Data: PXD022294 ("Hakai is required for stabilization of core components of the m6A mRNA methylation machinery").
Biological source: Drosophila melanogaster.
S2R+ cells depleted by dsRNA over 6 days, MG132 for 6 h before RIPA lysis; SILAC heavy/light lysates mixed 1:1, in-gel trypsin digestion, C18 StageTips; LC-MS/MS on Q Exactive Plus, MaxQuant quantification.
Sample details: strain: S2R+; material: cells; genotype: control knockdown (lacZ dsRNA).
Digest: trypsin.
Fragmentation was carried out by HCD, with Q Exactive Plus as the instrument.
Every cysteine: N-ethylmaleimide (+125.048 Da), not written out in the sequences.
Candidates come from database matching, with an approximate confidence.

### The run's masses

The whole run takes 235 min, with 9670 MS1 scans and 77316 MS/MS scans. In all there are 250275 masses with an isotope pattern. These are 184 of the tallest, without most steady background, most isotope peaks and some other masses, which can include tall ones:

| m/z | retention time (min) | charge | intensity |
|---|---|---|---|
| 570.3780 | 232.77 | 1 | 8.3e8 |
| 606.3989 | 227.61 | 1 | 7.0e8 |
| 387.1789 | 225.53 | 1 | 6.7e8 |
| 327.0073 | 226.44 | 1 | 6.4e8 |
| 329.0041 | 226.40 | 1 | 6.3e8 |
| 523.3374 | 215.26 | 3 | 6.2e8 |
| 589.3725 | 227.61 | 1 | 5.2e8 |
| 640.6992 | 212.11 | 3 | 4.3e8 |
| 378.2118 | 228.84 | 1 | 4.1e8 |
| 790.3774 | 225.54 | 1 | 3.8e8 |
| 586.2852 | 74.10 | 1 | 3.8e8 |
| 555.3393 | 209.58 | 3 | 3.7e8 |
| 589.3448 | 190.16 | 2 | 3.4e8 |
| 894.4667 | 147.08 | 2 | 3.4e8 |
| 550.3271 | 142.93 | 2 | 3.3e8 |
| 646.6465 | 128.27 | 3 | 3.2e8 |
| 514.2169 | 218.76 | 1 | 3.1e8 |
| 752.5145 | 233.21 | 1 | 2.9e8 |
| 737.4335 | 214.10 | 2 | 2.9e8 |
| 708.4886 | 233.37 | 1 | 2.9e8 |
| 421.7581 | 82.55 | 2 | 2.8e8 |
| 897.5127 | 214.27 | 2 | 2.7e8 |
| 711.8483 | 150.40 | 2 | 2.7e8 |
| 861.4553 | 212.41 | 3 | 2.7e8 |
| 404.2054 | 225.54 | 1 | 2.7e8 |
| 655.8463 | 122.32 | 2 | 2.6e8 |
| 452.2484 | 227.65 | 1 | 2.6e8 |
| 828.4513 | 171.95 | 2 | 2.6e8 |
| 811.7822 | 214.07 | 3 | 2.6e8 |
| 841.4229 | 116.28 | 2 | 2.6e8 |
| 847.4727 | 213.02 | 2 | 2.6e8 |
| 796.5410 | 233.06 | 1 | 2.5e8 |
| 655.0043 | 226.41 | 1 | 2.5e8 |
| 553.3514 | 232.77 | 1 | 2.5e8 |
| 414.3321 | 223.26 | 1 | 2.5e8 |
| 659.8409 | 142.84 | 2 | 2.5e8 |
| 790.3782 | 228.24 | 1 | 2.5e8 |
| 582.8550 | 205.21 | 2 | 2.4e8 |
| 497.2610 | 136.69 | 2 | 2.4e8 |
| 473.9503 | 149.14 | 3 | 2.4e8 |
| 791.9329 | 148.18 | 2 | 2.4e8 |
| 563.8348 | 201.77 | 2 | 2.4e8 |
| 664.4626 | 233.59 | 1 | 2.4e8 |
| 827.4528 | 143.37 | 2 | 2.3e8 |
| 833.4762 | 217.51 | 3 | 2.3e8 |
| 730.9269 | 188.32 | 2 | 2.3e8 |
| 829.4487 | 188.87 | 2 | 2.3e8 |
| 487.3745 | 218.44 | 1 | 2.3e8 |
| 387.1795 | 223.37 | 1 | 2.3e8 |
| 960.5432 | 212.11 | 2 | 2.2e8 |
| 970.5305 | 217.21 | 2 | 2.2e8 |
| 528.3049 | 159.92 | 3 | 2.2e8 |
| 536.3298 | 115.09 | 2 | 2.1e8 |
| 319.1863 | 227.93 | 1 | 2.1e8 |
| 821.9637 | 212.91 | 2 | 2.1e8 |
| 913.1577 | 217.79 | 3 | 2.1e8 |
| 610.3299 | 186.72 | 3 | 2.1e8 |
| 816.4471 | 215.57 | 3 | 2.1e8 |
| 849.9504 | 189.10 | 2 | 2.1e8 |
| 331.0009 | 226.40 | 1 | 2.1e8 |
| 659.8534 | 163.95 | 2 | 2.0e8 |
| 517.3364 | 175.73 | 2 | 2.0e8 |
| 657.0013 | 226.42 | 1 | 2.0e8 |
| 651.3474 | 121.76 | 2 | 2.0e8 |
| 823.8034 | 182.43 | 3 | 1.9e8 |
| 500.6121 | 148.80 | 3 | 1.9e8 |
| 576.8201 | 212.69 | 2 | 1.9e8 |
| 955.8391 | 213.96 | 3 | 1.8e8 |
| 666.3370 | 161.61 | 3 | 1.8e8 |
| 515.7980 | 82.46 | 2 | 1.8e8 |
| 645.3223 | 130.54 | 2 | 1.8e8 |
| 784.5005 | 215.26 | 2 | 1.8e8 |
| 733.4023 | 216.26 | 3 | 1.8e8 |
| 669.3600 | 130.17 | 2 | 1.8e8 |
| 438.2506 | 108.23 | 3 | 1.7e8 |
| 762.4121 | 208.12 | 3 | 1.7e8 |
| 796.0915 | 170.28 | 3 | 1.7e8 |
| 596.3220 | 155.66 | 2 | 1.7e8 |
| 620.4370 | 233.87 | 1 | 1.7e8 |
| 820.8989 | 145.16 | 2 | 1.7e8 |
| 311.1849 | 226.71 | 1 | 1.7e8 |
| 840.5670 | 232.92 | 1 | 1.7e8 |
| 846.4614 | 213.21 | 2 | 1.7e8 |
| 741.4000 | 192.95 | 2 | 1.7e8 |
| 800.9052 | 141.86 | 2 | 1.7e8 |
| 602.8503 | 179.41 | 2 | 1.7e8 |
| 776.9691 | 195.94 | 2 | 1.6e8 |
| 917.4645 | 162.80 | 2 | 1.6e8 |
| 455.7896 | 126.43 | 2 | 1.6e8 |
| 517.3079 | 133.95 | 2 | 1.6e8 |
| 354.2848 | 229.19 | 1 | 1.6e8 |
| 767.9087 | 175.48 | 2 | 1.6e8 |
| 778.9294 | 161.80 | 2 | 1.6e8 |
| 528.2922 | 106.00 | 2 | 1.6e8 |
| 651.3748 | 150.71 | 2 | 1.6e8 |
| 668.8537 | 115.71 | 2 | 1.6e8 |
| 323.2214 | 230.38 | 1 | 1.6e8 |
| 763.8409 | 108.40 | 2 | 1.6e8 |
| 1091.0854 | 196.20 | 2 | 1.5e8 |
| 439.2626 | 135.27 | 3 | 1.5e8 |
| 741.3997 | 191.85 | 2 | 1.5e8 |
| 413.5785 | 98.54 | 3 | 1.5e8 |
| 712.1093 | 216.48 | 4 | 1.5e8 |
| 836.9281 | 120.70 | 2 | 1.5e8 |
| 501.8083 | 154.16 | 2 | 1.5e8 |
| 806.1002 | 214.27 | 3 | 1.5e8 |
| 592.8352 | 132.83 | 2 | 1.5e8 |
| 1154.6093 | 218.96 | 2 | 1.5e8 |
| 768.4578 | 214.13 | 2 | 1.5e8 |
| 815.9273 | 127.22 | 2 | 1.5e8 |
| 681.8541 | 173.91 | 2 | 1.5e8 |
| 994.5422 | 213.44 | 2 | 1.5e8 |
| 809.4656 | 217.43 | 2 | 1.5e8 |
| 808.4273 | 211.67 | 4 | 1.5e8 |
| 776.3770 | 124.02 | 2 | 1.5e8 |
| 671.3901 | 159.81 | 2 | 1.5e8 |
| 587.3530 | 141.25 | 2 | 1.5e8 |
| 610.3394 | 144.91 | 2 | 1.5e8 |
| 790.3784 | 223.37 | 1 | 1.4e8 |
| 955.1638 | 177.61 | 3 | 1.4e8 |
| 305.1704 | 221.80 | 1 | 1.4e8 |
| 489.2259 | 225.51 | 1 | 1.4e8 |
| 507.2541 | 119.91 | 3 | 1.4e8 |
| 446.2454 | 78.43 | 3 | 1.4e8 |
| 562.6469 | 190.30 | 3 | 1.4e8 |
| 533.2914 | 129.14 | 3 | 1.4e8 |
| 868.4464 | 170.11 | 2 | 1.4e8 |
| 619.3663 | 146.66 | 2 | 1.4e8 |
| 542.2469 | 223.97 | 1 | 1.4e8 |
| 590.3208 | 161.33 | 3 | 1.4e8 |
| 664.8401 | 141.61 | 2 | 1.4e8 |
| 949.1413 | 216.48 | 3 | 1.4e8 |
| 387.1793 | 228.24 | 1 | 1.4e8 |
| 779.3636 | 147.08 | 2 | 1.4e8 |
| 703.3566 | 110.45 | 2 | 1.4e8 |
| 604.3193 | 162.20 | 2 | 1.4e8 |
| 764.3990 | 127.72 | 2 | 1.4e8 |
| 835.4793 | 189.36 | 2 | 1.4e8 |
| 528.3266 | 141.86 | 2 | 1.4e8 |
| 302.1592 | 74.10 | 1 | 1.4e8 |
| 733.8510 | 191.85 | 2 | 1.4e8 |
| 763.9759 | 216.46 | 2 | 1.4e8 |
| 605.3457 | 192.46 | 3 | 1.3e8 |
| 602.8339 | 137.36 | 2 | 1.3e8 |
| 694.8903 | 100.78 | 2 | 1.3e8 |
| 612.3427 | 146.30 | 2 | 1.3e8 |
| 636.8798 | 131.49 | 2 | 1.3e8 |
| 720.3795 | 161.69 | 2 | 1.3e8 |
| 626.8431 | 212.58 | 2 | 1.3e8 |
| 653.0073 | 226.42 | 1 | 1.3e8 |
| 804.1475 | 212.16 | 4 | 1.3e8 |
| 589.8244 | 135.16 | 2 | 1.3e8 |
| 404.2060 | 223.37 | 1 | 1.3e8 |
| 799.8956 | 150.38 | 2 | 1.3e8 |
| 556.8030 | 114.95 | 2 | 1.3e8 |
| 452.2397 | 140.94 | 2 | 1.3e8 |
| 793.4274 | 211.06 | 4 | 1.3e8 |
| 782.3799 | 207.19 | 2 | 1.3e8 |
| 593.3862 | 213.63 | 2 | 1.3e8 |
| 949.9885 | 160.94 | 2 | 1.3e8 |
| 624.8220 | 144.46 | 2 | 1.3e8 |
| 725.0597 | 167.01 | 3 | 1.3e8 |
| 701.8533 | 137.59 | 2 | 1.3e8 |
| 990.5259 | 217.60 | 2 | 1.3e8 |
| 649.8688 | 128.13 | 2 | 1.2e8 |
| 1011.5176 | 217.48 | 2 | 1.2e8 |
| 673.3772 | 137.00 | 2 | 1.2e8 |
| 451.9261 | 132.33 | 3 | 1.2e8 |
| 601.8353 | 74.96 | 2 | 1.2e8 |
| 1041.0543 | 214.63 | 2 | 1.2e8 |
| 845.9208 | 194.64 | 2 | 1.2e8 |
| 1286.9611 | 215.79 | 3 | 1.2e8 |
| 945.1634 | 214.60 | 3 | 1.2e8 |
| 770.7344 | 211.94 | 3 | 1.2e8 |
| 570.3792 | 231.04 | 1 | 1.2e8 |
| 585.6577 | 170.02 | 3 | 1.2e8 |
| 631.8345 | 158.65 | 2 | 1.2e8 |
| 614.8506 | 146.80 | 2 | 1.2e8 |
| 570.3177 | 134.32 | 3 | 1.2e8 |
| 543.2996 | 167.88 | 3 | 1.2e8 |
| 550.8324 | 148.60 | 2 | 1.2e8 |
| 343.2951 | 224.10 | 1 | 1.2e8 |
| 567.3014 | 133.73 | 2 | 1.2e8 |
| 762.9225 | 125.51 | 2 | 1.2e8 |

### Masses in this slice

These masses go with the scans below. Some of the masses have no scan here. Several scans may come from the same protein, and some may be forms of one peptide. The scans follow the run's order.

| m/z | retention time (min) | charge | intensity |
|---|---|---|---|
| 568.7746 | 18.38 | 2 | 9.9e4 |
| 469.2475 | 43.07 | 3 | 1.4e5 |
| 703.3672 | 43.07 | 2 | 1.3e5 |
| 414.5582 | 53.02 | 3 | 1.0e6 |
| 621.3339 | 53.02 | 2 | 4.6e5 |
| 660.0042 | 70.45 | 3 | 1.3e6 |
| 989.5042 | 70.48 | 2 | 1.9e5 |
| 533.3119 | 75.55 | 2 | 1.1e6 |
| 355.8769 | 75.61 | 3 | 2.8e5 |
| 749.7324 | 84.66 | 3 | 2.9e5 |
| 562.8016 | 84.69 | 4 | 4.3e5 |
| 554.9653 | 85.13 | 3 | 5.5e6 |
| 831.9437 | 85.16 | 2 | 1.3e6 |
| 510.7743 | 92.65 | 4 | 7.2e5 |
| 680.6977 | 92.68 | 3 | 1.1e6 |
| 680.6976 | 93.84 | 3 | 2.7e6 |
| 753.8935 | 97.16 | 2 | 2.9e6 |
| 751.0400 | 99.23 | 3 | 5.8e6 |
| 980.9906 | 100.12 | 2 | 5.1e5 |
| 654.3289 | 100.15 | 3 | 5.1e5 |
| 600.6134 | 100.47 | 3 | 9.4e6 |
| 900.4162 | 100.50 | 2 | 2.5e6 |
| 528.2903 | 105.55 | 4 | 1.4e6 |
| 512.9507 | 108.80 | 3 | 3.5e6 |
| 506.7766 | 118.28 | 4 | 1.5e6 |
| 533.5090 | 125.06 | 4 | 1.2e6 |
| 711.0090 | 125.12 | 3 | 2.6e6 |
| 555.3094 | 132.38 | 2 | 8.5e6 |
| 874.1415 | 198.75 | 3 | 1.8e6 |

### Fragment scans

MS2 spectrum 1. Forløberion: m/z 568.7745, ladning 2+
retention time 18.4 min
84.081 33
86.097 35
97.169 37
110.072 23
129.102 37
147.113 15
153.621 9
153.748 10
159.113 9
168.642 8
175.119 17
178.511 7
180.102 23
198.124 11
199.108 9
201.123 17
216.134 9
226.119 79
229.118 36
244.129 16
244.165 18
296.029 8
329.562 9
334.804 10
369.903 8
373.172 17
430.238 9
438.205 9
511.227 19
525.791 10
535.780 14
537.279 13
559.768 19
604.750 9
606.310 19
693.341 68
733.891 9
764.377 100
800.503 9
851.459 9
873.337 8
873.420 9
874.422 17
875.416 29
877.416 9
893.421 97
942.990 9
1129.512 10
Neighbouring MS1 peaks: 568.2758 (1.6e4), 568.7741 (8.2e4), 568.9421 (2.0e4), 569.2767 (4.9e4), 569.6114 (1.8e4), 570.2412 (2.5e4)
Identified fragments:
147.113 → y1 +K
606.310 → y5
693.341 → y6 +S
764.377 → y7 +A
893.421 → y8 +E
244.129 → b3 +GSV
373.172 → b4 +E
129.102 → y1-H2O
875.416 → y8-H2O
438.205 → y8-H2O(2+)
226.119 → b3-H2O
216.134 → a3
559.768 → precursor-H2O(2+)
201.123 → int(VE-CO)
229.118 → int(VE)
84.081 → K-NH3 immonium
Best candidate: GSVEASTTQEK
Assignment confidence: confident
Other possibilities: none in contention
From: Short stop, isoform H (shot, A1Z9J3)

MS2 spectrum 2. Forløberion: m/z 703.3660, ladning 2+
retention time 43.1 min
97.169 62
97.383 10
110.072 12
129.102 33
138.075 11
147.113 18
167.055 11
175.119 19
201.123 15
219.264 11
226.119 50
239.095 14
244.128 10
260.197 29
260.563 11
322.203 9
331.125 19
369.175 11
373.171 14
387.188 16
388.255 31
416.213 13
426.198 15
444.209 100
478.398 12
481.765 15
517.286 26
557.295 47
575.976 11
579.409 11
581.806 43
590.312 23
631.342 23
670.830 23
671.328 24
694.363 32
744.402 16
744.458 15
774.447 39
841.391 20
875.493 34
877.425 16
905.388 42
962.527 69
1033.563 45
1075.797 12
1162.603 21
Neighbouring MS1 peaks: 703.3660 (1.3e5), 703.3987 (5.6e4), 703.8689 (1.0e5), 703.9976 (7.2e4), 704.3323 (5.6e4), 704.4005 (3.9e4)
Relative to scan 1, this peptide measures about 269.18 Da heavier. Shared peaks include scan 1's b3 and b4. Shifted by that mass: that scan's y5 to 875.493 (y7 here), y6 to 962.527 (y8 here), y7 to 1033.563 (y9 here), y8 to 1162.603 (y10 here).
Identified fragments:
175.119 → y1 +R
774.447 → y6
875.493 → y7 +T
962.527 → y8 +S
481.765 → y8(2+)
1033.563 → y9 +A
517.286 → y9(2+)
1162.603 → y10 +E
581.806 → y10(2+)
631.342 → y11(2+) +V
244.128 → b3 +GSV
373.171 → b4 +E
444.209 → b5 +A
226.119 → b3-H2O
426.198 → b5-H2O
416.213 → a5
694.363 → precursor-H2O(2+)
387.188 → int(SVEA)
Best candidate: GSVEASTTQEKLR
Assignment confidence: confident
Other possibilities: none in contention
From: Short stop, isoform H (shot, A1Z9J3)

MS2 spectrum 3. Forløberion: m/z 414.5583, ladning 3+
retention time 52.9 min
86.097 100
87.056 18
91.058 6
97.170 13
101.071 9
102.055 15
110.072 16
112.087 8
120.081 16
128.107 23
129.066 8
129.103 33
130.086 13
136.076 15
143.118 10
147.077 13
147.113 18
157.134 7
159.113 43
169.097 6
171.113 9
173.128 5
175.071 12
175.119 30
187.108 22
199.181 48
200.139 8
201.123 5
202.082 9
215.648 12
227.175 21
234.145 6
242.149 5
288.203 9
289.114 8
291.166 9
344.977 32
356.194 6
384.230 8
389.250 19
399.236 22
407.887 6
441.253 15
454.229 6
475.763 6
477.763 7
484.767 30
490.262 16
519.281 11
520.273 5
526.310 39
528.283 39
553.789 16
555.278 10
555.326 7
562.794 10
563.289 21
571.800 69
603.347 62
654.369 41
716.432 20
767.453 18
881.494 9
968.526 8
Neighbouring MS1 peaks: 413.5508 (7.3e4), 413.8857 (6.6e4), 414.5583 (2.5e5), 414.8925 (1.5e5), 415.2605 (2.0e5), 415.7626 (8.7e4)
Identified fragments:
175.119 → y1 +R
288.203 → y2 +L
389.250 → y3 +T
526.310 → y4 +H
654.369 → y5 +Q
767.453 → y6 +L
384.230 → y6(2+)
881.494 → y7 +N
441.253 → y7(2+)
968.526 → y8 +S
484.767 → y8(2+)
528.283 → y9(2+) +S
571.800 → y10(2+) +S
187.108 → b2 +VS
475.763 → y8-H2O(2+)
519.281 → y9-H2O(2+)
562.794 → y10-H2O(2+)
563.289 → y10-NH3(2+)
169.097 → b2-H2O
159.113 → a2
147.077 → int(SS-CO)
175.071 → int(SS)
202.082 → int(SN)
242.149 → int(LQ)
289.114 → int(SSN)
356.194 → int(NLQ)
86.097 → L/I immonium
87.056 → N immonium
101.071 → Q immonium
110.072 → H immonium
112.087 → R-NH3 immonium
Best candidate: VSSSNLQHTLR
Assignment confidence: confident
Other possibilities: none in contention
From: Short stop, isoform H (shot, A1Z9J3)

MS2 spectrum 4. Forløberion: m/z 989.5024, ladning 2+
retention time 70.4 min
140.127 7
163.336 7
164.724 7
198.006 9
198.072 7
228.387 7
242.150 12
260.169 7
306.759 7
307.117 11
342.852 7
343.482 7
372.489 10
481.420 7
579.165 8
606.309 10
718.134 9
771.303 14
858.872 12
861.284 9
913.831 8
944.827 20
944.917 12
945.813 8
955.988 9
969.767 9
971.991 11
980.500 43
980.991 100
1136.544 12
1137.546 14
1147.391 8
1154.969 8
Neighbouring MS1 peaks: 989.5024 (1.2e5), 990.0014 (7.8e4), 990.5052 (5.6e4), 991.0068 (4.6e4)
Identified fragments:
606.309 → y5
1136.544 → y11
242.150 → b2 +QL
980.500 → precursor-H2O(2+)
980.991 → precursor-NH3(2+)
1137.546 → y11 iso1
Best candidate: QLIETEKGSVEASTTQEK
Assignment confidence: possible
Other possibilities: none in contention
From: Short stop, isoform H (shot, A1Z9J3), if the peptide is right

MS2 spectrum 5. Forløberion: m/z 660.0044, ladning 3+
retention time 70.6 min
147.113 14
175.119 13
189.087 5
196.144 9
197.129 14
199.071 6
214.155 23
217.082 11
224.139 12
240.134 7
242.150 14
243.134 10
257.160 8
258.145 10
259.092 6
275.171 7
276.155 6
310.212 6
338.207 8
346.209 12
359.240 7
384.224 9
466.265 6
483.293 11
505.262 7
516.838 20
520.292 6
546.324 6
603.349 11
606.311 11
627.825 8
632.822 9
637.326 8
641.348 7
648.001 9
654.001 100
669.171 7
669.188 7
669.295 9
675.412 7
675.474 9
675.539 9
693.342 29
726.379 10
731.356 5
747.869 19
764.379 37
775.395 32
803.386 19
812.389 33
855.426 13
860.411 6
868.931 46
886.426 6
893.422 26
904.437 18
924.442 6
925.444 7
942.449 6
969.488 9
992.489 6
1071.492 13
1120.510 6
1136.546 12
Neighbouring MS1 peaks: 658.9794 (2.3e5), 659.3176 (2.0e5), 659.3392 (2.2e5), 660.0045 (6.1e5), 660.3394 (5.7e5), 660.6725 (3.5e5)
Relative to scan 1, this peptide measures about 841.46 Da heavier. The peaks in common include scan 1's y1, y5, y6, y7 and y8.
Identified fragments:
147.113 → y1 +K
276.155 → y2 +E
505.262 → y4 +TQ
606.311 → y5 +T
693.342 → y6 +S
764.379 → y7 +A
893.422 → y8 +E
992.489 → y9 +V
1136.546 → y11 +GS
632.822 → y12(2+) +K
747.869 → y14(2+) +TE
812.389 → y15(2+) +E
868.931 → y16(2+) +I
242.150 → b2 +QL
258.145 → y2-H2O
803.386 → y15-H2O(2+)
860.411 → y16-NH3(2+)
224.139 → b2-H2O
338.207 → b3-NH3
466.265 → b4-H2O
969.488 → b9-NH3
214.155 → a2
654.001 → precursor-H2O(3+)
189.087 → int(ST)
243.134 → int(IE)
Best candidate: QLIETEKGSVEASTTQEK
Assignment confidence: confident
Other possibilities: none in contention
From: Short stop, isoform H (shot, A1Z9J3)

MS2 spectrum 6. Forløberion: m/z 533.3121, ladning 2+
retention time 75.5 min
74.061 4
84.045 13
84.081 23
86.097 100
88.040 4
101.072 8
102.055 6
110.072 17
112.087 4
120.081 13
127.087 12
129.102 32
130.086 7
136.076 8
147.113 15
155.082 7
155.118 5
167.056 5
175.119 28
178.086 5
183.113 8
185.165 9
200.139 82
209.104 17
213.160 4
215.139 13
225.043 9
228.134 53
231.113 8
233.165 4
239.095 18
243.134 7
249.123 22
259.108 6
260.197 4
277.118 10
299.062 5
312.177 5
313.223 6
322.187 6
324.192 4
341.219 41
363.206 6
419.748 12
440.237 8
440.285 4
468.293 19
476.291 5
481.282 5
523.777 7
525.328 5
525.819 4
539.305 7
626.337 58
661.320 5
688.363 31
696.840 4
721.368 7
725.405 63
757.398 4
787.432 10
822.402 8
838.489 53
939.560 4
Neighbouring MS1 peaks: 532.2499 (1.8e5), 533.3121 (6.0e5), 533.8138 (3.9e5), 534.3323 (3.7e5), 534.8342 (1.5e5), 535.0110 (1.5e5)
Identified fragments:
175.119 → y1 +R
312.177 → y2 +H
440.237 → y3 +Q
539.305 → y4 +V
626.337 → y5 +S
725.405 → y6 +V
363.206 → y6(2+)
838.489 → y7 +L
419.748 → y7(2+)
476.291 → y8(2+) +L
228.134 → b2 +NL
341.219 → b3 +L
440.285 → b4 +V
324.192 → b3-NH3
200.139 → a2
313.223 → a3
185.165 → int(LV-CO)
213.160 → int(LV)
84.045 → Q-NH3 immonium
86.097 → L/I immonium
101.072 → Q immonium
110.072 → H immonium
112.087 → R-NH3 immonium
Best candidate: NLLVSVQHR
Assignment confidence: confident
Other possibilities: none in contention
From: Short stop, isoform H (shot, A1Z9J3)

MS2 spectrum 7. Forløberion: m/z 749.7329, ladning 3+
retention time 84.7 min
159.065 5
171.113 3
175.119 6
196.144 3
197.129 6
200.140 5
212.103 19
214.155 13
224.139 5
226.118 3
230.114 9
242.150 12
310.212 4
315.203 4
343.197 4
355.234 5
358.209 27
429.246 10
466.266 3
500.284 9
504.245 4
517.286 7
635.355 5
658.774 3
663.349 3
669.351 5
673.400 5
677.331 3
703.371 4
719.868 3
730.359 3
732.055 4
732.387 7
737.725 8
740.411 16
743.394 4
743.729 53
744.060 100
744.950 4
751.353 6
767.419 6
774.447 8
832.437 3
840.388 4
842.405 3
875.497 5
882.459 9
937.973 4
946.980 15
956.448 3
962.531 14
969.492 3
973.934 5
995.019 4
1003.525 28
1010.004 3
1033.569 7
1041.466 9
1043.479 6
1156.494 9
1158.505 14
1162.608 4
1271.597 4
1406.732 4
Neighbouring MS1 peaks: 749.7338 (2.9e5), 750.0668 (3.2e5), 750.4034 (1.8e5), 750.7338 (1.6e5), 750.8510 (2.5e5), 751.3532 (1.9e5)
Relative to scan 5, this peptide measures about 269.19 Da heavier. Recurring here: scan 5's b2. Moved by the same mass: that scan's y4 to 774.447 (y6 here), y5 to 875.497 (y7 here), y6 to 962.531 (y8 here), y7 to 1033.569 (y9 here), y8 to 1162.608 (y10 here).
Identified fragments:
175.119 → y1 +R
673.400 → y5
774.447 → y6 +T
875.497 → y7 +T
962.531 → y8 +S
1033.569 → y9 +A
517.286 → y9(2+)
1162.608 → y10 +E
703.371 → y13(2+) +GSV
767.419 → y14(2+) +K
882.459 → y16(2+) +TE
946.980 → y17(2+) +E
1003.525 → y18(2+) +I
669.351 → y18(3+)
242.150 → b2 +QL
355.234 → b3 +I
200.140 → y3-NH3(2+)
429.246 → y7-H2O(2+)
937.973 → y17-H2O(2+)
995.019 → y18-NH3(2+)
224.139 → b2-H2O
466.266 → b4-H2O
969.492 → b9-NH3
214.155 → a2
743.729 → precursor-H2O(3+)
744.060 → precursor-NH3(3+)
212.103 → int(TQ-H2O)
230.114 → int(TQ)
Best candidate: QLIETEKGSVEASTTQEKLR
Assignment confidence: confident
Other possibilities: none in contention
From: Short stop, isoform H (shot, A1Z9J3)

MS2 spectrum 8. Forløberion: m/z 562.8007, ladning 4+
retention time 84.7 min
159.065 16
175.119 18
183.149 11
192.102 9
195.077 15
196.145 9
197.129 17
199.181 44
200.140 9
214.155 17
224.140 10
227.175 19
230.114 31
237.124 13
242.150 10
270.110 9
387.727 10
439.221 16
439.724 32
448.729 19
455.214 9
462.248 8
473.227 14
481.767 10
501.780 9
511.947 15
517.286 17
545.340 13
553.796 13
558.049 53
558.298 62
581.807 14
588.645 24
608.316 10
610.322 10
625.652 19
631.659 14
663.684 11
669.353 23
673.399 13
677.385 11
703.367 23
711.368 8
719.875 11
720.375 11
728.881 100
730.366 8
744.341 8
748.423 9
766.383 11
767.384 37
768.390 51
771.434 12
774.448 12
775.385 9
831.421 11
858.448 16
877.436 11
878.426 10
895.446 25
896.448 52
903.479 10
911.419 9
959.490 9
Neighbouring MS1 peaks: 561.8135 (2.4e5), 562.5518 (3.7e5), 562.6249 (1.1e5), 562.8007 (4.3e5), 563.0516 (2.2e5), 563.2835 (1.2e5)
Identified fragments:
175.119 → y1 +R
545.340 → y4 +EKL
673.399 → y5 +Q
774.448 → y6 +T
387.727 → y6(2+)
481.767 → y8(2+) +ST
517.286 → y9(2+) +A
581.807 → y10(2+) +E
703.367 → y13(2+) +GSV
511.947 → y14(3+) +K
588.645 → y16(3+) +TE
631.659 → y17(3+) +E
669.353 → y18(3+) +I
242.150 → b2 +QL
200.140 → y3-NH3(2+)
224.140 → b2-H2O
214.155 → a2
558.049 → precursor-H2O(4+)
558.298 → precursor-NH3(4+)
473.227 → int(IETE)
Best candidate: QLIETEKGSVEASTTQEKLR at M+1
Assignment confidence: confident
Other possibilities: none in contention
From: Short stop, isoform H (shot, A1Z9J3)

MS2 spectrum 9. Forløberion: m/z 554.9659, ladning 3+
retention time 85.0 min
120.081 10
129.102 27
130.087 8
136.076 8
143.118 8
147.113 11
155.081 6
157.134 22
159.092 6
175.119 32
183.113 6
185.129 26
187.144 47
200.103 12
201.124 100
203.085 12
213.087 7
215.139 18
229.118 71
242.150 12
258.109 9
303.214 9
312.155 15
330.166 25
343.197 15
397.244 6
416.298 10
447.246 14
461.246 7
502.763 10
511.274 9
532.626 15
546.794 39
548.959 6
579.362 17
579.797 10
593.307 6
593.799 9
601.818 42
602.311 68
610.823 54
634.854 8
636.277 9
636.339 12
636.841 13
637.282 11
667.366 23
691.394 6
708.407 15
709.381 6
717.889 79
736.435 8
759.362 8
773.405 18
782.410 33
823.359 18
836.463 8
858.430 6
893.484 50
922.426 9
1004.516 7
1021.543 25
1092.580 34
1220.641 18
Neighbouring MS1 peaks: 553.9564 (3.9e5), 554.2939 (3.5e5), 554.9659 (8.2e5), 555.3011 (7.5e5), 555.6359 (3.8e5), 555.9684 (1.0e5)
Identified fragments:
175.119 → y1 +R
303.214 → y2 +K
416.298 → y3 +I
579.362 → y4 +Y
708.407 → y5 +E
836.463 → y6 +Q
893.484 → y7 +G
447.246 → y7(2+)
1021.543 → y8 +Q
511.274 → y8(2+)
1092.580 → y9 +A
546.794 → y9(2+)
1220.641 → y10 +Q
610.823 → y10(2+)
667.366 → y11(2+) +I
717.889 → y12(2+) +T
782.410 → y13(2+) +E
229.118 → b2 +VE
330.166 → b3 +T
1004.516 → y8-NH3
502.763 → y8-NH3(2+)
601.818 → y10-H2O(2+)
602.311 → y10-NH3(2+)
709.381 → y12-NH3(2+)
773.405 → y13-H2O(2+)
312.155 → b3-H2O
201.124 → a2
548.959 → precursor-H2O(3+)
187.144 → int(TI-CO)
200.103 → int(QA)
215.139 → int(TI)
242.150 → int(IQ)
258.109 → int(QE)
343.197 → int(TIQ)
136.076 → Y immonium
Best candidate: VETIQAQGQEYIKR
Assignment confidence: confident
Other possibilities: none in contention
From: Short stop, isoform H (shot, A1Z9J3)

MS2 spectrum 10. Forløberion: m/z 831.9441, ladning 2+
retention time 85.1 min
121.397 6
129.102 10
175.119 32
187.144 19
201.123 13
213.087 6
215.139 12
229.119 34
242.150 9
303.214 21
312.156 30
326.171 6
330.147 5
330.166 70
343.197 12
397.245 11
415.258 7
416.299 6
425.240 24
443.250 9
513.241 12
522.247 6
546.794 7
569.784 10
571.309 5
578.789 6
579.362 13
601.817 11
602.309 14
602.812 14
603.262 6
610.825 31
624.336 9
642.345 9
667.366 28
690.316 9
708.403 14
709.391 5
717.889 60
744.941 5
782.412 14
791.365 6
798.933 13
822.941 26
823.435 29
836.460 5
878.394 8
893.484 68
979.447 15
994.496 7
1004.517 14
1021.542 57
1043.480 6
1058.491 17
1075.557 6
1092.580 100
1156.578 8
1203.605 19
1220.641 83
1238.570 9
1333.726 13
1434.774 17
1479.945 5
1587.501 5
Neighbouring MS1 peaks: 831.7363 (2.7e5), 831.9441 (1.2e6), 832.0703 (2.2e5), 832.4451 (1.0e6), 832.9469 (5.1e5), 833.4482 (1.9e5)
Same neutral mass as scan 9, in a different charge state and at about the same time. Shared peaks include that scan's y8, y9, y9(2+), y10, y10(2+), y11(2+), y12(2+) and y13(2+).
Identified fragments:
175.119 → y1 +R
303.214 → y2 +K
416.299 → y3 +I
579.362 → y4 +Y
708.403 → y5 +E
836.460 → y6 +Q
893.484 → y7 +G
1021.542 → y8 +Q
1092.580 → y9 +A
546.794 → y9(2+)
1220.641 → y10 +Q
610.825 → y10(2+)
1333.726 → y11 +I
667.366 → y11(2+)
1434.774 → y12 +T
717.889 → y12(2+)
782.412 → y13(2+) +E
229.119 → b2 +VE
330.166 → b3 +T
443.250 → b4 +I
571.309 → b5 +Q
642.345 → b6 +A
1004.517 → y8-NH3
1075.557 → y9-NH3
1203.605 → y10-NH3
601.817 → y10-H2O(2+)
602.309 → y10-NH3(2+)
312.156 → b3-H2O
425.240 → b4-H2O
624.336 → b6-H2O
201.123 → a2
415.258 → a4
822.941 → precursor-H2O(2+)
823.435 → precursor-NH3(2+)
187.144 → int(TI-CO)
215.139 → int(TI)
242.150 → int(IQ)
343.197 → int(TIQ)
602.812 → y10-NH3(2+) iso1
Best candidate: VETIQAQGQEYIKR
Assignment confidence: confident
Other possibilities: none in contention
From: Short stop, isoform H (shot, A1Z9J3)

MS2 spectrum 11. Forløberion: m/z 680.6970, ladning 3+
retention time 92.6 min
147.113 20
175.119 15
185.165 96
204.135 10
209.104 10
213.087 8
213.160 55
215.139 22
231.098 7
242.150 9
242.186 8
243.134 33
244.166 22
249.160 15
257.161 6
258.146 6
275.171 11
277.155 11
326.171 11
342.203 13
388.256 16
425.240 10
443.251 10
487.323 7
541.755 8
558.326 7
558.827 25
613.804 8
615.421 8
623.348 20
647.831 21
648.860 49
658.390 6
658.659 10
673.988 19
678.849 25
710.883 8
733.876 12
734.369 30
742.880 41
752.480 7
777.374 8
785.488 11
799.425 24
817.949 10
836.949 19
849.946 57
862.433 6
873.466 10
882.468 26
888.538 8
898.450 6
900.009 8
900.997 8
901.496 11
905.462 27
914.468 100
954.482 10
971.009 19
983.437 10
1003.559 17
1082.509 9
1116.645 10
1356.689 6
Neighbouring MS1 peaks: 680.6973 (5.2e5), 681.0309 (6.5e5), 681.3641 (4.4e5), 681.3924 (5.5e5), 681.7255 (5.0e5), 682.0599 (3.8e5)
Identified fragments:
147.113 → y1 +K
275.171 → y2 +Q
388.256 → y3 +L
487.323 → y4 +V
244.166 → y4(2+)
615.421 → y5 +K
752.480 → y6 +H
1356.689 → y11
678.849 → y11(2+)
742.880 → y12(2+) +Q
799.425 → y13(2+) +I
849.946 → y14(2+) +T
914.468 → y15(2+) +E
971.009 → y16(2+) +L
213.160 → b2 +VL
342.203 → b3 +E
443.251 → b4 +T
257.161 → y2-H2O
258.146 → y2-NH3
710.883 → y12-CH4SO(2+)
733.876 → y12-H2O(2+)
734.369 → y12-NH3(2+)
817.949 → y14-CH4SO(2+)
882.468 → y15-CH4SO(2+)
905.462 → y15-H2O(2+)
425.240 → b4-H2O
185.165 → a2
213.087 → int(ET-H2O)
215.139 → int(TI)
231.098 → int(ET)
242.150 → int(IQ)
243.134 → int(LE)
Best candidate: VLETIQAQM(+15.99)EEHKVLQK
Assignment confidence: confident
Other possibilities: none in contention
From: Short stop, isoform H (shot, A1Z9J3)

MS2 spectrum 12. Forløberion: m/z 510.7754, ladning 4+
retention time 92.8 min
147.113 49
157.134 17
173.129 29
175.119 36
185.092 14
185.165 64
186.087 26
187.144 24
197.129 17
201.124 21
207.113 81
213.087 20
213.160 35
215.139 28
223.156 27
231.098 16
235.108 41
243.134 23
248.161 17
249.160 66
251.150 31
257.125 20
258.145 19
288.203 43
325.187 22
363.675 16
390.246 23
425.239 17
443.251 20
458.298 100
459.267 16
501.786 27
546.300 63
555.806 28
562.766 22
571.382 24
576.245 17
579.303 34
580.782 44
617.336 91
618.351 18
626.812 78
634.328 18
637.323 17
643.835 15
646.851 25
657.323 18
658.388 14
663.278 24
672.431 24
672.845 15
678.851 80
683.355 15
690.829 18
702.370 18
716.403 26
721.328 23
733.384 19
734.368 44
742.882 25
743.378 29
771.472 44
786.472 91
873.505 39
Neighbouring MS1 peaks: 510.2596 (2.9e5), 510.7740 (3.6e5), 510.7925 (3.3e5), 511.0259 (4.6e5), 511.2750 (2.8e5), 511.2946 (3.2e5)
Same neutral mass as scan 11, in a different charge state and at about the same time. Shared peaks include scan 11's b2, b4, y1, y11(2+) and y12(2+).
Identified fragments:
147.113 → y1 +K
579.303 → y9(2+)
678.851 → y11(2+) +AQ
742.882 → y12(2+) +Q
213.160 → b2 +VL
443.251 → b4 +ET
258.145 → y2-NH3
634.328 → y10-H2O(2+)
646.851 → y11-CH4SO(2+)
734.368 → y12-NH3(2+)
425.239 → b4-H2O
185.165 → a2
743.378 → y12(2+) iso1
Best candidate: VLETIQAQM(+15.99)EEHKVLQK
Assignment confidence: probable
Other possibilities: none in contention
From: Short stop, isoform H (shot, A1Z9J3)

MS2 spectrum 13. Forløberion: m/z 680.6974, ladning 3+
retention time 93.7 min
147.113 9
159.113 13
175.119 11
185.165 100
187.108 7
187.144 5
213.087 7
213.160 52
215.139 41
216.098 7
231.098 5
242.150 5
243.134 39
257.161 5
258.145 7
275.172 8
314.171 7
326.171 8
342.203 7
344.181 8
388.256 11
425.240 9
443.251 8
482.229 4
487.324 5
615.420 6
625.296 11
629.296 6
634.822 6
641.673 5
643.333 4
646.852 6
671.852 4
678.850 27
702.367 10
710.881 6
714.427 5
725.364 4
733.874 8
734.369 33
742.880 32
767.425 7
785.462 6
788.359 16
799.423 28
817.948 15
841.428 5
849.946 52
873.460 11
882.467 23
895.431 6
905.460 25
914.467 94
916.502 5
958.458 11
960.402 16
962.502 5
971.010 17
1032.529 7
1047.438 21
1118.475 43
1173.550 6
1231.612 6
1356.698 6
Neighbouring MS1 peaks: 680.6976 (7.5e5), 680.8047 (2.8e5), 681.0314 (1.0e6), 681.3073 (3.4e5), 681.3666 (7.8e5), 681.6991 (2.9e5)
The same precursor as scan 11. Shared peaks include scan 11's y5, y11, y11(2+), y12(2+), y13(2+), y14(2+), y15(2+) and y16(2+).
Identified fragments:
147.113 → y1 +K
275.172 → y2 +Q
388.256 → y3 +L
487.324 → y4 +V
615.420 → y5 +K
643.333 → y10(2+)
1356.698 → y11 +A
678.850 → y11(2+)
742.880 → y12(2+) +Q
799.423 → y13(2+) +I
849.946 → y14(2+) +T
914.467 → y15(2+) +E
971.010 → y16(2+) +L
213.160 → b2 +VL
342.203 → b3 +E
443.251 → b4 +T
257.161 → y2-H2O
258.145 → y2-NH3
634.822 → y10-NH3(2+)
646.852 → y11-CH4SO(2+)
710.881 → y12-CH4SO(2+)
733.874 → y12-H2O(2+)
734.369 → y12-NH3(2+)
767.425 → y13-CH4SO(2+)
817.948 → y14-CH4SO(2+)
841.428 → y14-NH3(2+)
882.467 → y15-CH4SO(2+)
905.460 → y15-H2O(2+)
962.502 → y16-NH3(2+)
425.240 → b4-H2O
185.165 → a2
187.144 → int(TI-CO)
213.087 → int(ET-H2O)
215.139 → int(TI)
231.098 → int(ET)
242.150 → int(IQ)
243.134 → int(LE)
326.171 → int(LET-H2O)
344.181 → int(LET)
Best candidate: VLETIQAQM(+15.99)EEHKVLQK
Assignment confidence: confident
Other possibilities: none in contention
From: Short stop, isoform H (shot, A1Z9J3)

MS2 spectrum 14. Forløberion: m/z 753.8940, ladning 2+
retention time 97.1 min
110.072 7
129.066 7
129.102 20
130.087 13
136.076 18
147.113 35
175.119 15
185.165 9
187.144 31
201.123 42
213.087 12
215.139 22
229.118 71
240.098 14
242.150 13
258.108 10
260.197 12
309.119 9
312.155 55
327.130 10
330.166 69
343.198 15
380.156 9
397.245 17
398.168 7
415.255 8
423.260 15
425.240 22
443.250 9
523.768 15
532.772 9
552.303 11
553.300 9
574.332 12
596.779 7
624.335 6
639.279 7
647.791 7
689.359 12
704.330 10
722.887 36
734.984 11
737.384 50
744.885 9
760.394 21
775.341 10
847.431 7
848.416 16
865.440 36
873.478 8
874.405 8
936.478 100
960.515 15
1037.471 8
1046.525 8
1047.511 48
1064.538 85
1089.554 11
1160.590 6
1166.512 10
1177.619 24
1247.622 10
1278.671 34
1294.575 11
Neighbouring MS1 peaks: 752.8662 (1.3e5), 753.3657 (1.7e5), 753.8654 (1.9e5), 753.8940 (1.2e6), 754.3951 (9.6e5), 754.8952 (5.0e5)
Against scan 10, the neutral mass is about 156.10 Da lighter. The peaks in common include scan 10's b2, b3 and b4. Shifted by that mass: that scan's y2 to 147.113 (y1 here), y3 to 260.197 (y2 here), y4 to 423.260 (y3 here), y5 to 552.303 (y4 here), y7 to 737.384 (y6 here).
Identified fragments:
147.113 → y1 +K
260.197 → y2 +I
423.260 → y3 +Y
552.303 → y4 +E
737.384 → y6 +GQ
865.440 → y7 +Q
936.478 → y8 +A
1064.538 → y9 +Q
532.772 → y9(2+)
1177.619 → y10 +I
1278.671 → y11 +T
229.118 → b2 +VE
330.166 → b3 +T
443.250 → b4 +I
129.102 → y1-H2O
130.087 → y1-NH3
847.431 → y7-H2O
848.416 → y7-NH3
1046.525 → y9-H2O
1047.511 → y9-NH3
523.768 → y9-H2O(2+)
1160.590 → y10-NH3
312.155 → b3-H2O
425.240 → b4-H2O
553.300 → b5-H2O
624.335 → b6-H2O
201.123 → a2
415.255 → a4
744.885 → precursor-H2O(2+)
187.144 → int(TI-CO)
215.139 → int(TI)
242.150 → int(IQ)
343.198 → int(TIQ)
136.076 → Y immonium
Best candidate: VETIQAQGQEYIK
Assignment confidence: confident
Other possibilities: none in contention
From: Short stop, isoform H (shot, A1Z9J3)
Likely interfering peptide: EQSAESLADASLQR (2+), giving y1 175.119, b2 258.108, y5 574.332, y6 689.359, y7 760.394, y8 873.478, y9 960.515, y10 1089.554, y12 1247.622

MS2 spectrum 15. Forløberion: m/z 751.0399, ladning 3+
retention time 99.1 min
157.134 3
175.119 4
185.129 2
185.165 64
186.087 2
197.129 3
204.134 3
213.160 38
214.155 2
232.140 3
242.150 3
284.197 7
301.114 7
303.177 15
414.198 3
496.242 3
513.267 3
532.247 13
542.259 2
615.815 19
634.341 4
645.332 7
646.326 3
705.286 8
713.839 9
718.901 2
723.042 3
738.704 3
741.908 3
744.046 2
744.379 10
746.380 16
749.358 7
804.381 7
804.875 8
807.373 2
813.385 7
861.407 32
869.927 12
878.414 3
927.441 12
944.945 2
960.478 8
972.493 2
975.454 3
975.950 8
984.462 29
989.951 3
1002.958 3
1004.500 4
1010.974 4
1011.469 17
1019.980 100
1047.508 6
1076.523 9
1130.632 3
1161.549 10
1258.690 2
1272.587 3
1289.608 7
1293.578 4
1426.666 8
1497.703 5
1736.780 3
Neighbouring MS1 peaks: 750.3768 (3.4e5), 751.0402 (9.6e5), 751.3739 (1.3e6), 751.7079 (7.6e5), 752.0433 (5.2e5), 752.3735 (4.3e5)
Identified fragments:
175.119 → y1 +R
232.140 → y2 +G
303.177 → y3 +A
532.247 → y5 +ND
645.332 → y6 +L
746.380 → y7 +T
861.407 → y8 +D
960.478 → y9 +V
1047.508 → y10 +S
1161.549 → y11 +N
1289.608 → y12 +Q
1426.666 → y13 +H
713.839 → y13(2+)
1497.703 → y14 +A
749.358 → y14(2+)
813.385 → y15(2+) +Q
869.927 → y16(2+) +I
927.441 → y17(2+) +D
984.462 → y18(2+) +N
1019.980 → y19(2+) +A
1076.523 → y20(2+) +L
213.160 → b2 +VL
284.197 → b3 +A
513.267 → b5 +ND
646.326 → b12(2+)
1272.587 → y12-NH3
804.381 → y15-H2O(2+)
804.875 → y15-NH3(2+)
975.454 → y18-H2O(2+)
975.950 → y18-NH3(2+)
1010.974 → y19-H2O(2+)
1011.469 → y19-NH3(2+)
496.242 → b5-NH3
185.165 → a2
157.134 → int(LA-CO)
185.129 → int(LA)
186.087 → int(AN)
214.155 → int(IQ-CO)
242.150 → int(IQ)
301.114 → int(AND)
414.198 → int(LAND)
Best candidate: VLANDIQAHQNSVDTLNDAGR
Assignment confidence: confident
Other possibilities: none in contention
From: Short stop, isoform H (shot, A1Z9J3)

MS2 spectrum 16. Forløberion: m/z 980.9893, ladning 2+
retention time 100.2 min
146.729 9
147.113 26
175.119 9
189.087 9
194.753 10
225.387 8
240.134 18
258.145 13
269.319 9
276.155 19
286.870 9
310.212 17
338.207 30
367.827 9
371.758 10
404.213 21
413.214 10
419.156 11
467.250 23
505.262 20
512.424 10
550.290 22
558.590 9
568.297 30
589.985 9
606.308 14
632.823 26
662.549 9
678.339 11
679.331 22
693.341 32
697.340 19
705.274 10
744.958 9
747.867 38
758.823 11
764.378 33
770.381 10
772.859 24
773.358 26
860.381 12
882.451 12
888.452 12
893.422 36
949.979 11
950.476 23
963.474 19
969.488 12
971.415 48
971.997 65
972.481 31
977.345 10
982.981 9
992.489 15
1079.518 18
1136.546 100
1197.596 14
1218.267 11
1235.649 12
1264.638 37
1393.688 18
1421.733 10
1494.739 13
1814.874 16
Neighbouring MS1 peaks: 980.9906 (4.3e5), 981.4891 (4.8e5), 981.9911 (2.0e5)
Against scan 5, this peptide measures about 17.03 Da lighter. The peaks in common include scan 5's y5, y6, y7, y8, y9, y11, y12(2+) and y14(2+).
Identified fragments:
147.113 → y1 +K
276.155 → y2 +E
404.213 → y3 +Q
505.262 → y4 +T
606.308 → y5 +T
693.341 → y6 +S
764.378 → y7 +A
893.422 → y8 +E
992.489 → y9 +V
1079.518 → y10 +S
1136.546 → y11 +G
1264.638 → y12 +K
632.823 → y12(2+)
1393.688 → y13 +E
1494.739 → y14 +T
747.867 → y14(2+)
338.207 → b3 +(-17.03)-QLI
467.250 → b4 +E
568.297 → b5 +T
697.340 → b6 +E
882.451 → b8 +KG
969.488 → b9 +S
1197.596 → b11 +VE
678.339 → b13(2+) +AS
1814.874 → b17
258.145 → y2-H2O
550.290 → b5-H2O
679.331 → b6-H2O
770.381 → b15-H2O(2+)
310.212 → a3
972.481 → precursor-NH3(2+)
189.087 → int(ST)
Best candidate: (-17.03)-QLIETEKGSVEASTTQEK
Assignment confidence: confident
Other possibilities: none in contention
From: Short stop, isoform H (shot, A1Z9J3)

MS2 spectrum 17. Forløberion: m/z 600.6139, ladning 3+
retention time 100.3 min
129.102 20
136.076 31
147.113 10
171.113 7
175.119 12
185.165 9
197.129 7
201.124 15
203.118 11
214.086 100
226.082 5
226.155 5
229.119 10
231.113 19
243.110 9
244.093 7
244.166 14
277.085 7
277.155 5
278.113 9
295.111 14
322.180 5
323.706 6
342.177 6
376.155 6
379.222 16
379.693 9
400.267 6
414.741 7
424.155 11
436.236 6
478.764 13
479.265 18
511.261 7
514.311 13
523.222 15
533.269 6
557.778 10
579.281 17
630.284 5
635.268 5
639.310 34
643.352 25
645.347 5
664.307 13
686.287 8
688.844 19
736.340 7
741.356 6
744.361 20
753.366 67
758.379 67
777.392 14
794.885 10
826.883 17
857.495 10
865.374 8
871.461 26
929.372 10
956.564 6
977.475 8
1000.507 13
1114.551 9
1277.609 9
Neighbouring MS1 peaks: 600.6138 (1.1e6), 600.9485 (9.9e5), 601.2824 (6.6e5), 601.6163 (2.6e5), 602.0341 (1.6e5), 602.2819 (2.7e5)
Identified fragments:
147.113 → y1 +K
244.166 → y2 +P
400.267 → y3 +R
514.311 → y4 +N
643.352 → y5 +E
322.180 → y5(2+)
758.379 → y6 +D
379.693 → y6(2+)
871.461 → y7 +L
436.236 → y7(2+)
1000.507 → y8 +E
1114.551 → y9 +N
557.778 → y9(2+)
1277.609 → y10 +Y
639.310 → y10(2+)
688.844 → y11(2+) +V
753.366 → y12(2+) +E
826.883 → y13(2+) +M(+15.99)
295.111 → b2 +FM(+15.99)
424.155 → b3 +E
523.222 → b4 +V
686.287 → b5 +Y
929.372 → b7 +NE
129.102 → y1-H2O
226.155 → y2-H2O
741.356 → y6-NH3
744.361 → y12-H2O(2+)
794.885 → y13-CH4SO(2+)
231.113 → b2-CH4SO
865.374 → b7-CH4SO
579.281 → precursor-CH4SO(3+)
201.124 → int(EV-CO)
226.082 → int(NE-H2O)
229.119 → int(EV)
244.093 → int(NE)
277.085 → int(M(+15.99)E)
278.113 → int(YN)
376.155 → int(M(+15.99)EV)
136.076 → Y immonium
Best candidate: FM(+15.99)EVYNELDENRPK
Assignment confidence: confident
Other possibilities: none in contention
From: Short stop, isoform H (shot, A1Z9J3)

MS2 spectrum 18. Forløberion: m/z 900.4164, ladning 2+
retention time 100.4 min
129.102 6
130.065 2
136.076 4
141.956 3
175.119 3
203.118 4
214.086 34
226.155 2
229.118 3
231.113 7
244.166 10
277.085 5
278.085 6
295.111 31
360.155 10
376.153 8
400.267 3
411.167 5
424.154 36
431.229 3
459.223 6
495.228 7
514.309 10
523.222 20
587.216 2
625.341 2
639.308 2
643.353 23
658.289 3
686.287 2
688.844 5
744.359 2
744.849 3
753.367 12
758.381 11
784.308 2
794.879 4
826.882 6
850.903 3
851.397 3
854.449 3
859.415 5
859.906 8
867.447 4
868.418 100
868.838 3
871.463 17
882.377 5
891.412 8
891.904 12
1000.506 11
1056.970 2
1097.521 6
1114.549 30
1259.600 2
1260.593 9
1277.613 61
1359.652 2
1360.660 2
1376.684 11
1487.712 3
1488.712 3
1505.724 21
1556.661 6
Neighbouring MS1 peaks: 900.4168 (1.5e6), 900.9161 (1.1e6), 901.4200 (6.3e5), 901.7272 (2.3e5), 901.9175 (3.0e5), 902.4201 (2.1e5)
Same neutral mass as scan 17, in a different charge state and at about the same time. Shared peaks include scan 17's y7, y8, y9, y10, y10(2+), y11(2+), y12(2+) and y13(2+).
Identified fragments:
244.166 → y2 +PK
400.267 → y3 +R
514.309 → y4 +N
643.353 → y5 +E
758.381 → y6 +D
871.463 → y7 +L
1000.506 → y8 +E
1114.549 → y9 +N
1277.613 → y10 +Y
639.308 → y10(2+)
1376.684 → y11 +V
688.844 → y11(2+)
1505.724 → y12 +E
753.367 → y12(2+)
826.882 → y13(2+) +M(+15.99)
295.111 → b2 +FM(+15.99)
424.154 → b3 +E
523.222 → b4 +V
686.287 → b5 +Y
1556.661 → b12
129.102 → y1-H2O
226.155 → y2-H2O
625.341 → y5-H2O
1097.521 → y9-NH3
1259.600 → y10-H2O
1260.593 → y10-NH3
1359.652 → y11-NH3
1487.712 → y12-H2O
744.359 → y12-H2O(2+)
744.849 → y12-NH3(2+)
794.879 → y13-CH4SO(2+)
231.113 → b2-CH4SO
360.155 → b3-CH4SO
459.223 → b4-CH4SO
495.228 → a4
658.289 → a5
868.418 → precursor-CH4SO(2+)
891.412 → precursor-H2O(2+)
891.904 → precursor-NH3(2+)
229.118 → int(EV)
277.085 → int(M(+15.99)E)
376.153 → int(M(+15.99)EV)
136.076 → Y immonium
1360.660 → y11-NH3 iso1
1488.712 → y12-H2O iso1
Best candidate: FM(+15.99)EVYNELDENRPK
Assignment confidence: confident
Other possibilities: none in contention
From: Short stop, isoform H (shot, A1Z9J3)

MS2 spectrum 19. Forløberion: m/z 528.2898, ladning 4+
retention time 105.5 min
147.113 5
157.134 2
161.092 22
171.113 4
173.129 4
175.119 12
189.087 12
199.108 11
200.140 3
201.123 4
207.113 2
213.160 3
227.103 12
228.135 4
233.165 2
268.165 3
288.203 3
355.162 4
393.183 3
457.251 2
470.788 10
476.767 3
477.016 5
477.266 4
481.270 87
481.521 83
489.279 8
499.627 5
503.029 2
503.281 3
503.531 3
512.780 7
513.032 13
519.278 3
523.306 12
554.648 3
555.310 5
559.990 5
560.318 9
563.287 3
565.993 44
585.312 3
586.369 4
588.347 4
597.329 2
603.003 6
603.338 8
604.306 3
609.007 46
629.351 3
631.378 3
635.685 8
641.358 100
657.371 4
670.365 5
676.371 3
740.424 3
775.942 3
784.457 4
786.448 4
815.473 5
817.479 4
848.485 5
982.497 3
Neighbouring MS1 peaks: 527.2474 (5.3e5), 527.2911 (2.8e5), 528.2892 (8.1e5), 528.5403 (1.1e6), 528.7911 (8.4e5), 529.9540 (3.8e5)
Identified fragments:
175.119 → y1 +R
470.788 → y8(2+)
499.627 → y13(3+)
784.457 → y14(2+) +A
523.306 → y14(3+)
848.485 → y15(2+) +Q
565.993 → y15(3+)
609.007 → y16(3+) +E
641.358 → y17(3+) +P
481.270 → y17(4+)
670.365 → y18(3+) +S
503.029 → y18(4+)
189.087 → b2 +TS
740.424 → y13-NH3(2+)
775.942 → y14-NH3(2+)
161.092 → a2
173.129 → int(SI-CO)
199.108 → int(PE-CO)
201.123 → int(SI)
227.103 → int(PE)
355.162 → int(PEQ)
481.521 → y17(4+) iso1
503.281 → y18(4+) iso1
503.531 → y18(4+) iso2
Best candidate: TSPEQAASIREPLSVVNRR
Assignment confidence: likely
Other possibilities: none in contention
From: Short stop, isoform H (shot, A1Z9J3), if the peptide is right

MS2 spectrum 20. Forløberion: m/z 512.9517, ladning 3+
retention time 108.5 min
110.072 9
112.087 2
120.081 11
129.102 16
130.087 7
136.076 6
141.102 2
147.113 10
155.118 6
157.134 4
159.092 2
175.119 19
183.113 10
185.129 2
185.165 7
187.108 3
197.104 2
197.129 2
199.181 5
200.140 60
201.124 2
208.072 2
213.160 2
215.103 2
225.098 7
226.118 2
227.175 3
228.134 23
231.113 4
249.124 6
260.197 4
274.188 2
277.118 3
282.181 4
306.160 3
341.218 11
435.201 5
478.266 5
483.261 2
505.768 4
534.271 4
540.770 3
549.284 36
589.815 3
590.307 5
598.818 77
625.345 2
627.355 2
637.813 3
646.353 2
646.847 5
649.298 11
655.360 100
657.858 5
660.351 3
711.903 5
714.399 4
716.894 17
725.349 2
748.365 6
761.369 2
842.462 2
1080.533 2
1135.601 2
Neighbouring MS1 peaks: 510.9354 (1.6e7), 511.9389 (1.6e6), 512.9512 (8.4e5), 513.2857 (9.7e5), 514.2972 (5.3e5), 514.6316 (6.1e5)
Compared with scan 6, this peptide measures about 471.22 Da heavier. The peaks in common include that scan's b2, b3 and y1. Moved by the same mass, divided by the ion's charge: that scan's y6(2+) to 598.818 (y9(2+) here), y7(2+) to 655.360 (y10(2+) here), y8(2+) to 711.903 (y11(2+) here).
Identified fragments:
175.119 → y1 +R
505.768 → y7(2+)
549.284 → y8(2+) +S
598.818 → y9(2+) +V
655.360 → y10(2+) +L
711.903 → y11(2+) +L
228.134 → b2 +NL
341.218 → b3 +L
1080.533 → y8-NH3
540.770 → y8-NH3(2+)
589.815 → y9-H2O(2+)
590.307 → y9-NH3(2+)
646.847 → y10-NH3(2+)
200.140 → a2
185.165 → int(LV-CO)
187.108 → int(VS)
199.181 → int(LL-CO)
213.160 → int(LV)
227.175 → int(LL)
110.072 → H immonium
112.087 → R-NH3 immonium
159.092 → W immonium
Best candidate: NLLVSVQHRWER
Assignment confidence: confident
Other possibilities: none in contention
From: Short stop, isoform H (shot, A1Z9J3)

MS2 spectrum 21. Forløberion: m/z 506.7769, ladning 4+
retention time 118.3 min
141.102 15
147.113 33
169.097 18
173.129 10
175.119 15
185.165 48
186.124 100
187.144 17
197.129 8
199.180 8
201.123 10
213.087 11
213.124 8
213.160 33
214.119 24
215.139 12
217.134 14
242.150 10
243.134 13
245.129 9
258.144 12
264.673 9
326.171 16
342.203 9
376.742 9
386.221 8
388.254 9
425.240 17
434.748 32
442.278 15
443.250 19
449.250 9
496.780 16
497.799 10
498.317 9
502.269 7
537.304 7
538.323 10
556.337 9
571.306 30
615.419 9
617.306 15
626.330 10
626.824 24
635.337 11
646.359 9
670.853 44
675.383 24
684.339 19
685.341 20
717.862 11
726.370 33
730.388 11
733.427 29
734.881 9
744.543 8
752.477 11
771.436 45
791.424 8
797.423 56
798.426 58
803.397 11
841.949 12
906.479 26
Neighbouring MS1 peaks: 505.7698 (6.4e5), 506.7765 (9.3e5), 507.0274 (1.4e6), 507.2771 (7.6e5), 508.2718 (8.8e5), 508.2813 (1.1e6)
Compared with scan 11, the neutral mass is about 15.99 Da lighter. The peaks in common include scan 11's b2, b3, b4, y1, y3, y5 and y6. Moved by the same mass, divided by the ion's charge: that scan's y11(2+) to 670.853, y12(2+) to 734.881, y13(2+) to 791.424, y14(2+) to 841.949, y15(2+) to 906.479.
Identified fragments:
147.113 → y1 +K
388.254 → y3 +LQ
615.419 → y5 +KV
752.477 → y6 +H
376.742 → y6(2+)
571.306 → y9(2+) +MEE
635.337 → y10(2+) +Q
670.853 → y11(2+) +A
734.881 → y12(2+) +Q
791.424 → y13(2+) +I
841.949 → y14(2+) +T
906.479 → y15(2+) +E
213.160 → b2 +VL
342.203 → b3 +E
443.250 → b4 +T
556.337 → b5 +I
258.144 → y2-NH3
496.780 → y8-H2O(2+)
626.330 → y10-H2O(2+)
626.824 → y10-NH3(2+)
726.370 → y12-NH3(2+)
425.240 → b4-H2O
538.323 → b5-H2O
185.165 → a2
502.269 → precursor-H2O(4+)
Best candidate: VLETIQAQMEEHKVLQK
Assignment confidence: confident
Other possibilities: none in contention
From: Short stop, isoform H (shot, A1Z9J3)

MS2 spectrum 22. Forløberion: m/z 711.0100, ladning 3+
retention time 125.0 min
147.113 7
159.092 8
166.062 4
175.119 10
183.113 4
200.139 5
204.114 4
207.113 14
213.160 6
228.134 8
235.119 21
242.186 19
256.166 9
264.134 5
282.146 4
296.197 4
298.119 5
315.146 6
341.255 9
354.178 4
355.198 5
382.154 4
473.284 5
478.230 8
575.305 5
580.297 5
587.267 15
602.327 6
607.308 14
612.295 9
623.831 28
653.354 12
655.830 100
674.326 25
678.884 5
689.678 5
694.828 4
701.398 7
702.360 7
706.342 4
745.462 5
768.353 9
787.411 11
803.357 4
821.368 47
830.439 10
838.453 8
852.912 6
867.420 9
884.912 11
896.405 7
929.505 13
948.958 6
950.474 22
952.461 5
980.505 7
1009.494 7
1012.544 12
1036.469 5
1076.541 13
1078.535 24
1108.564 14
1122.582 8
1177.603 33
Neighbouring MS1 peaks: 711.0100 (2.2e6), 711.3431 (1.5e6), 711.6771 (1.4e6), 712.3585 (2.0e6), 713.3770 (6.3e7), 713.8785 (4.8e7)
Identified fragments:
175.119 → y1 +R
473.284 → y4 +ALN
602.327 → y5 +E
701.398 → y6 +V
830.439 → y7 +E
929.505 → y8 +V
1076.541 → y9 +M(+15.99)
607.308 → y10(2+) +H
655.830 → y11(2+) +P
884.912 → y15(2+)
948.958 → y16(2+) +K
478.230 → b4
706.342 → b6 +EV
821.368 → b7 +D
1012.544 → y9-CH4SO
575.305 → y10-CH4SO(2+)
623.831 → y11-CH4SO(2+)
852.912 → y15-CH4SO(2+)
803.357 → b7-H2O
207.113 → a2
689.678 → precursor-CH4SO(3+)
382.154 → int(PHM(+15.99))
Best candidate: SFKDEVDPHM(+15.99)VEVEALNR
Assignment confidence: confident
Other possibilities: none in contention
From: Short stop, isoform H (shot, A1Z9J3)

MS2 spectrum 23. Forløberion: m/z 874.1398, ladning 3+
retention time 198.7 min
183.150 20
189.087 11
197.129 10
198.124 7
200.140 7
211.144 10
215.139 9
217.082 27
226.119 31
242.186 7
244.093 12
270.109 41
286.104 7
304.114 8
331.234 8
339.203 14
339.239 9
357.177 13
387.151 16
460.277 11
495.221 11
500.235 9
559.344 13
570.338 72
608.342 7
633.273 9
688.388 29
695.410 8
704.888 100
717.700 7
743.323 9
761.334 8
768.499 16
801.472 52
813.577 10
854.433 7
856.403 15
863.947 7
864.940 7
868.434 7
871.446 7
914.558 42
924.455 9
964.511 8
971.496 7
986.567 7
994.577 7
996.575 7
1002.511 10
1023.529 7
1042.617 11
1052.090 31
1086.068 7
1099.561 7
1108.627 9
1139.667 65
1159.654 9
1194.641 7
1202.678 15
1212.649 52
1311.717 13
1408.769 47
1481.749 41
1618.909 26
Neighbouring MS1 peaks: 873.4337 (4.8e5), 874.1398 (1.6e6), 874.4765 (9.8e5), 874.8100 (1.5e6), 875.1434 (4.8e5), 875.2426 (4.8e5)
Identified fragments:
331.234 → y3 +LAK
460.277 → y4 +E
559.344 → y5 +V
688.388 → y6 +E
801.472 → y7 +L
914.558 → y8 +L
1042.617 → y9 +Q
1139.667 → y10 +P
570.338 → y10(2+)
1311.717 → y12 +GD
1408.769 → y13 +P
704.888 → y13(2+)
1618.909 → y15 +PI
994.577 → y18(2+) +QLK
1052.090 → y19(2+) +D
1108.627 → y20(2+) +L
1202.678 → y22(2+) +ST
217.082 → b2 +TD
304.114 → b3 +S
633.273 → b6 +TLD
761.334 → b7 +Q
1002.511 → b9 +LK
1099.561 → b10 +P
1212.649 → b11 +I
1481.749 → b14 +PGD
200.140 → y2-H2O
286.104 → b3-H2O
387.151 → b4-H2O
500.235 → b5-H2O
743.323 → b7-H2O
856.403 → b8-H2O
1194.641 → b11-H2O
189.087 → a2
183.150 → int(PI-CO)
197.129 → int(TL-H2O)
198.124 → int(PQ-CO)
211.144 → int(PI)
215.139 → int(TL)
226.119 → int(PQ)
242.186 → int(LK)
244.093 → int(DQ)
270.109 → int(PGD)
339.203 → int(PQL)
339.239 → int(LKP)
357.177 → int(LDQ)
495.221 → int(PGDPQ)
Best candidate: TDSTLDQLKPIPGDPQLLEVELAK
Assignment confidence: confident
Other possibilities: none in contention
From: Short stop, isoform H (shot, A1Z9J3)

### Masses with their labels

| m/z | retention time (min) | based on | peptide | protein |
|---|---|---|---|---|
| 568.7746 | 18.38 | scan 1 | GSVEASTTQEK | shot |
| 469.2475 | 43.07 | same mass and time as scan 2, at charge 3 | GSVEASTTQEKLR | shot |
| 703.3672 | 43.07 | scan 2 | GSVEASTTQEKLR | shot |
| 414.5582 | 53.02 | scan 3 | VSSSNLQHTLR | shot |
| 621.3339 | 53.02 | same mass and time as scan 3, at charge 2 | VSSSNLQHTLR | shot |
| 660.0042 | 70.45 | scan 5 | QLIETEKGSVEASTTQEK | shot |
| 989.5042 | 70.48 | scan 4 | QLIETEKGSVEASTTQEK (uncertain) | shot, if the peptide is right |
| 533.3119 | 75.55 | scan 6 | NLLVSVQHR | shot |
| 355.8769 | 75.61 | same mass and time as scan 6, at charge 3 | NLLVSVQHR | shot |
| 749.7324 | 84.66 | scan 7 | QLIETEKGSVEASTTQEKLR | shot |
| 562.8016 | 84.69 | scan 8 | QLIETEKGSVEASTTQEKLR at M+1 | shot |
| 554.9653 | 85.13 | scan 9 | VETIQAQGQEYIKR | shot |
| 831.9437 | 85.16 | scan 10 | VETIQAQGQEYIKR | shot |
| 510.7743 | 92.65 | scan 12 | VLETIQAQM(+15.99)EEHKVLQK | shot |
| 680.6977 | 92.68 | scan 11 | VLETIQAQM(+15.99)EEHKVLQK | shot |
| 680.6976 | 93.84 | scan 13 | VLETIQAQM(+15.99)EEHKVLQK | shot |
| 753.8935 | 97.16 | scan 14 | VETIQAQGQEYIK | shot |
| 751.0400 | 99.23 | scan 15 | VLANDIQAHQNSVDTLNDAGR | shot |
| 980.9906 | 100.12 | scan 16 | (-17.03)-QLIETEKGSVEASTTQEK | shot |
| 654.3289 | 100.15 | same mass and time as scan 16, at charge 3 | (-17.03)-QLIETEKGSVEASTTQEK | shot |
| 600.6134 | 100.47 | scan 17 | FM(+15.99)EVYNELDENRPK | shot |
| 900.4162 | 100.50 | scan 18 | FM(+15.99)EVYNELDENRPK | shot |
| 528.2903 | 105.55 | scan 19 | TSPEQAASIREPLSVVNRR (uncertain) | shot, if the peptide is right |
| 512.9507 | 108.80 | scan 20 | NLLVSVQHRWER | shot |
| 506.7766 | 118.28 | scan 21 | VLETIQAQMEEHKVLQK | shot |
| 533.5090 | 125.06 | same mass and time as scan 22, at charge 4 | SFKDEVDPHM(+15.99)VEVEALNR | shot |
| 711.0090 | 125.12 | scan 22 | SFKDEVDPHM(+15.99)VEVEALNR | shot |
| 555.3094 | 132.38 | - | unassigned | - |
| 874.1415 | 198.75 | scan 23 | TDSTLDQLKPIPGDPQLLEVELAK | shot |

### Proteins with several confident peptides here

- Scans 1, 2, 3, 5, 6, 7, 8, 9, 10, 11, 12, 13, 14, 15, 16, 17, 18, 20, 21, 22 and 23: 14 peptides of Short stop, isoform H (shot, A1Z9J3). These scans cover residues 7463-7480, 7546-7569, 7572-7612, 7680-7707, 7713-7723, 7780-7796 and 7829-7840 of its 8805 residues. Scans 4 and 19 may belong here too.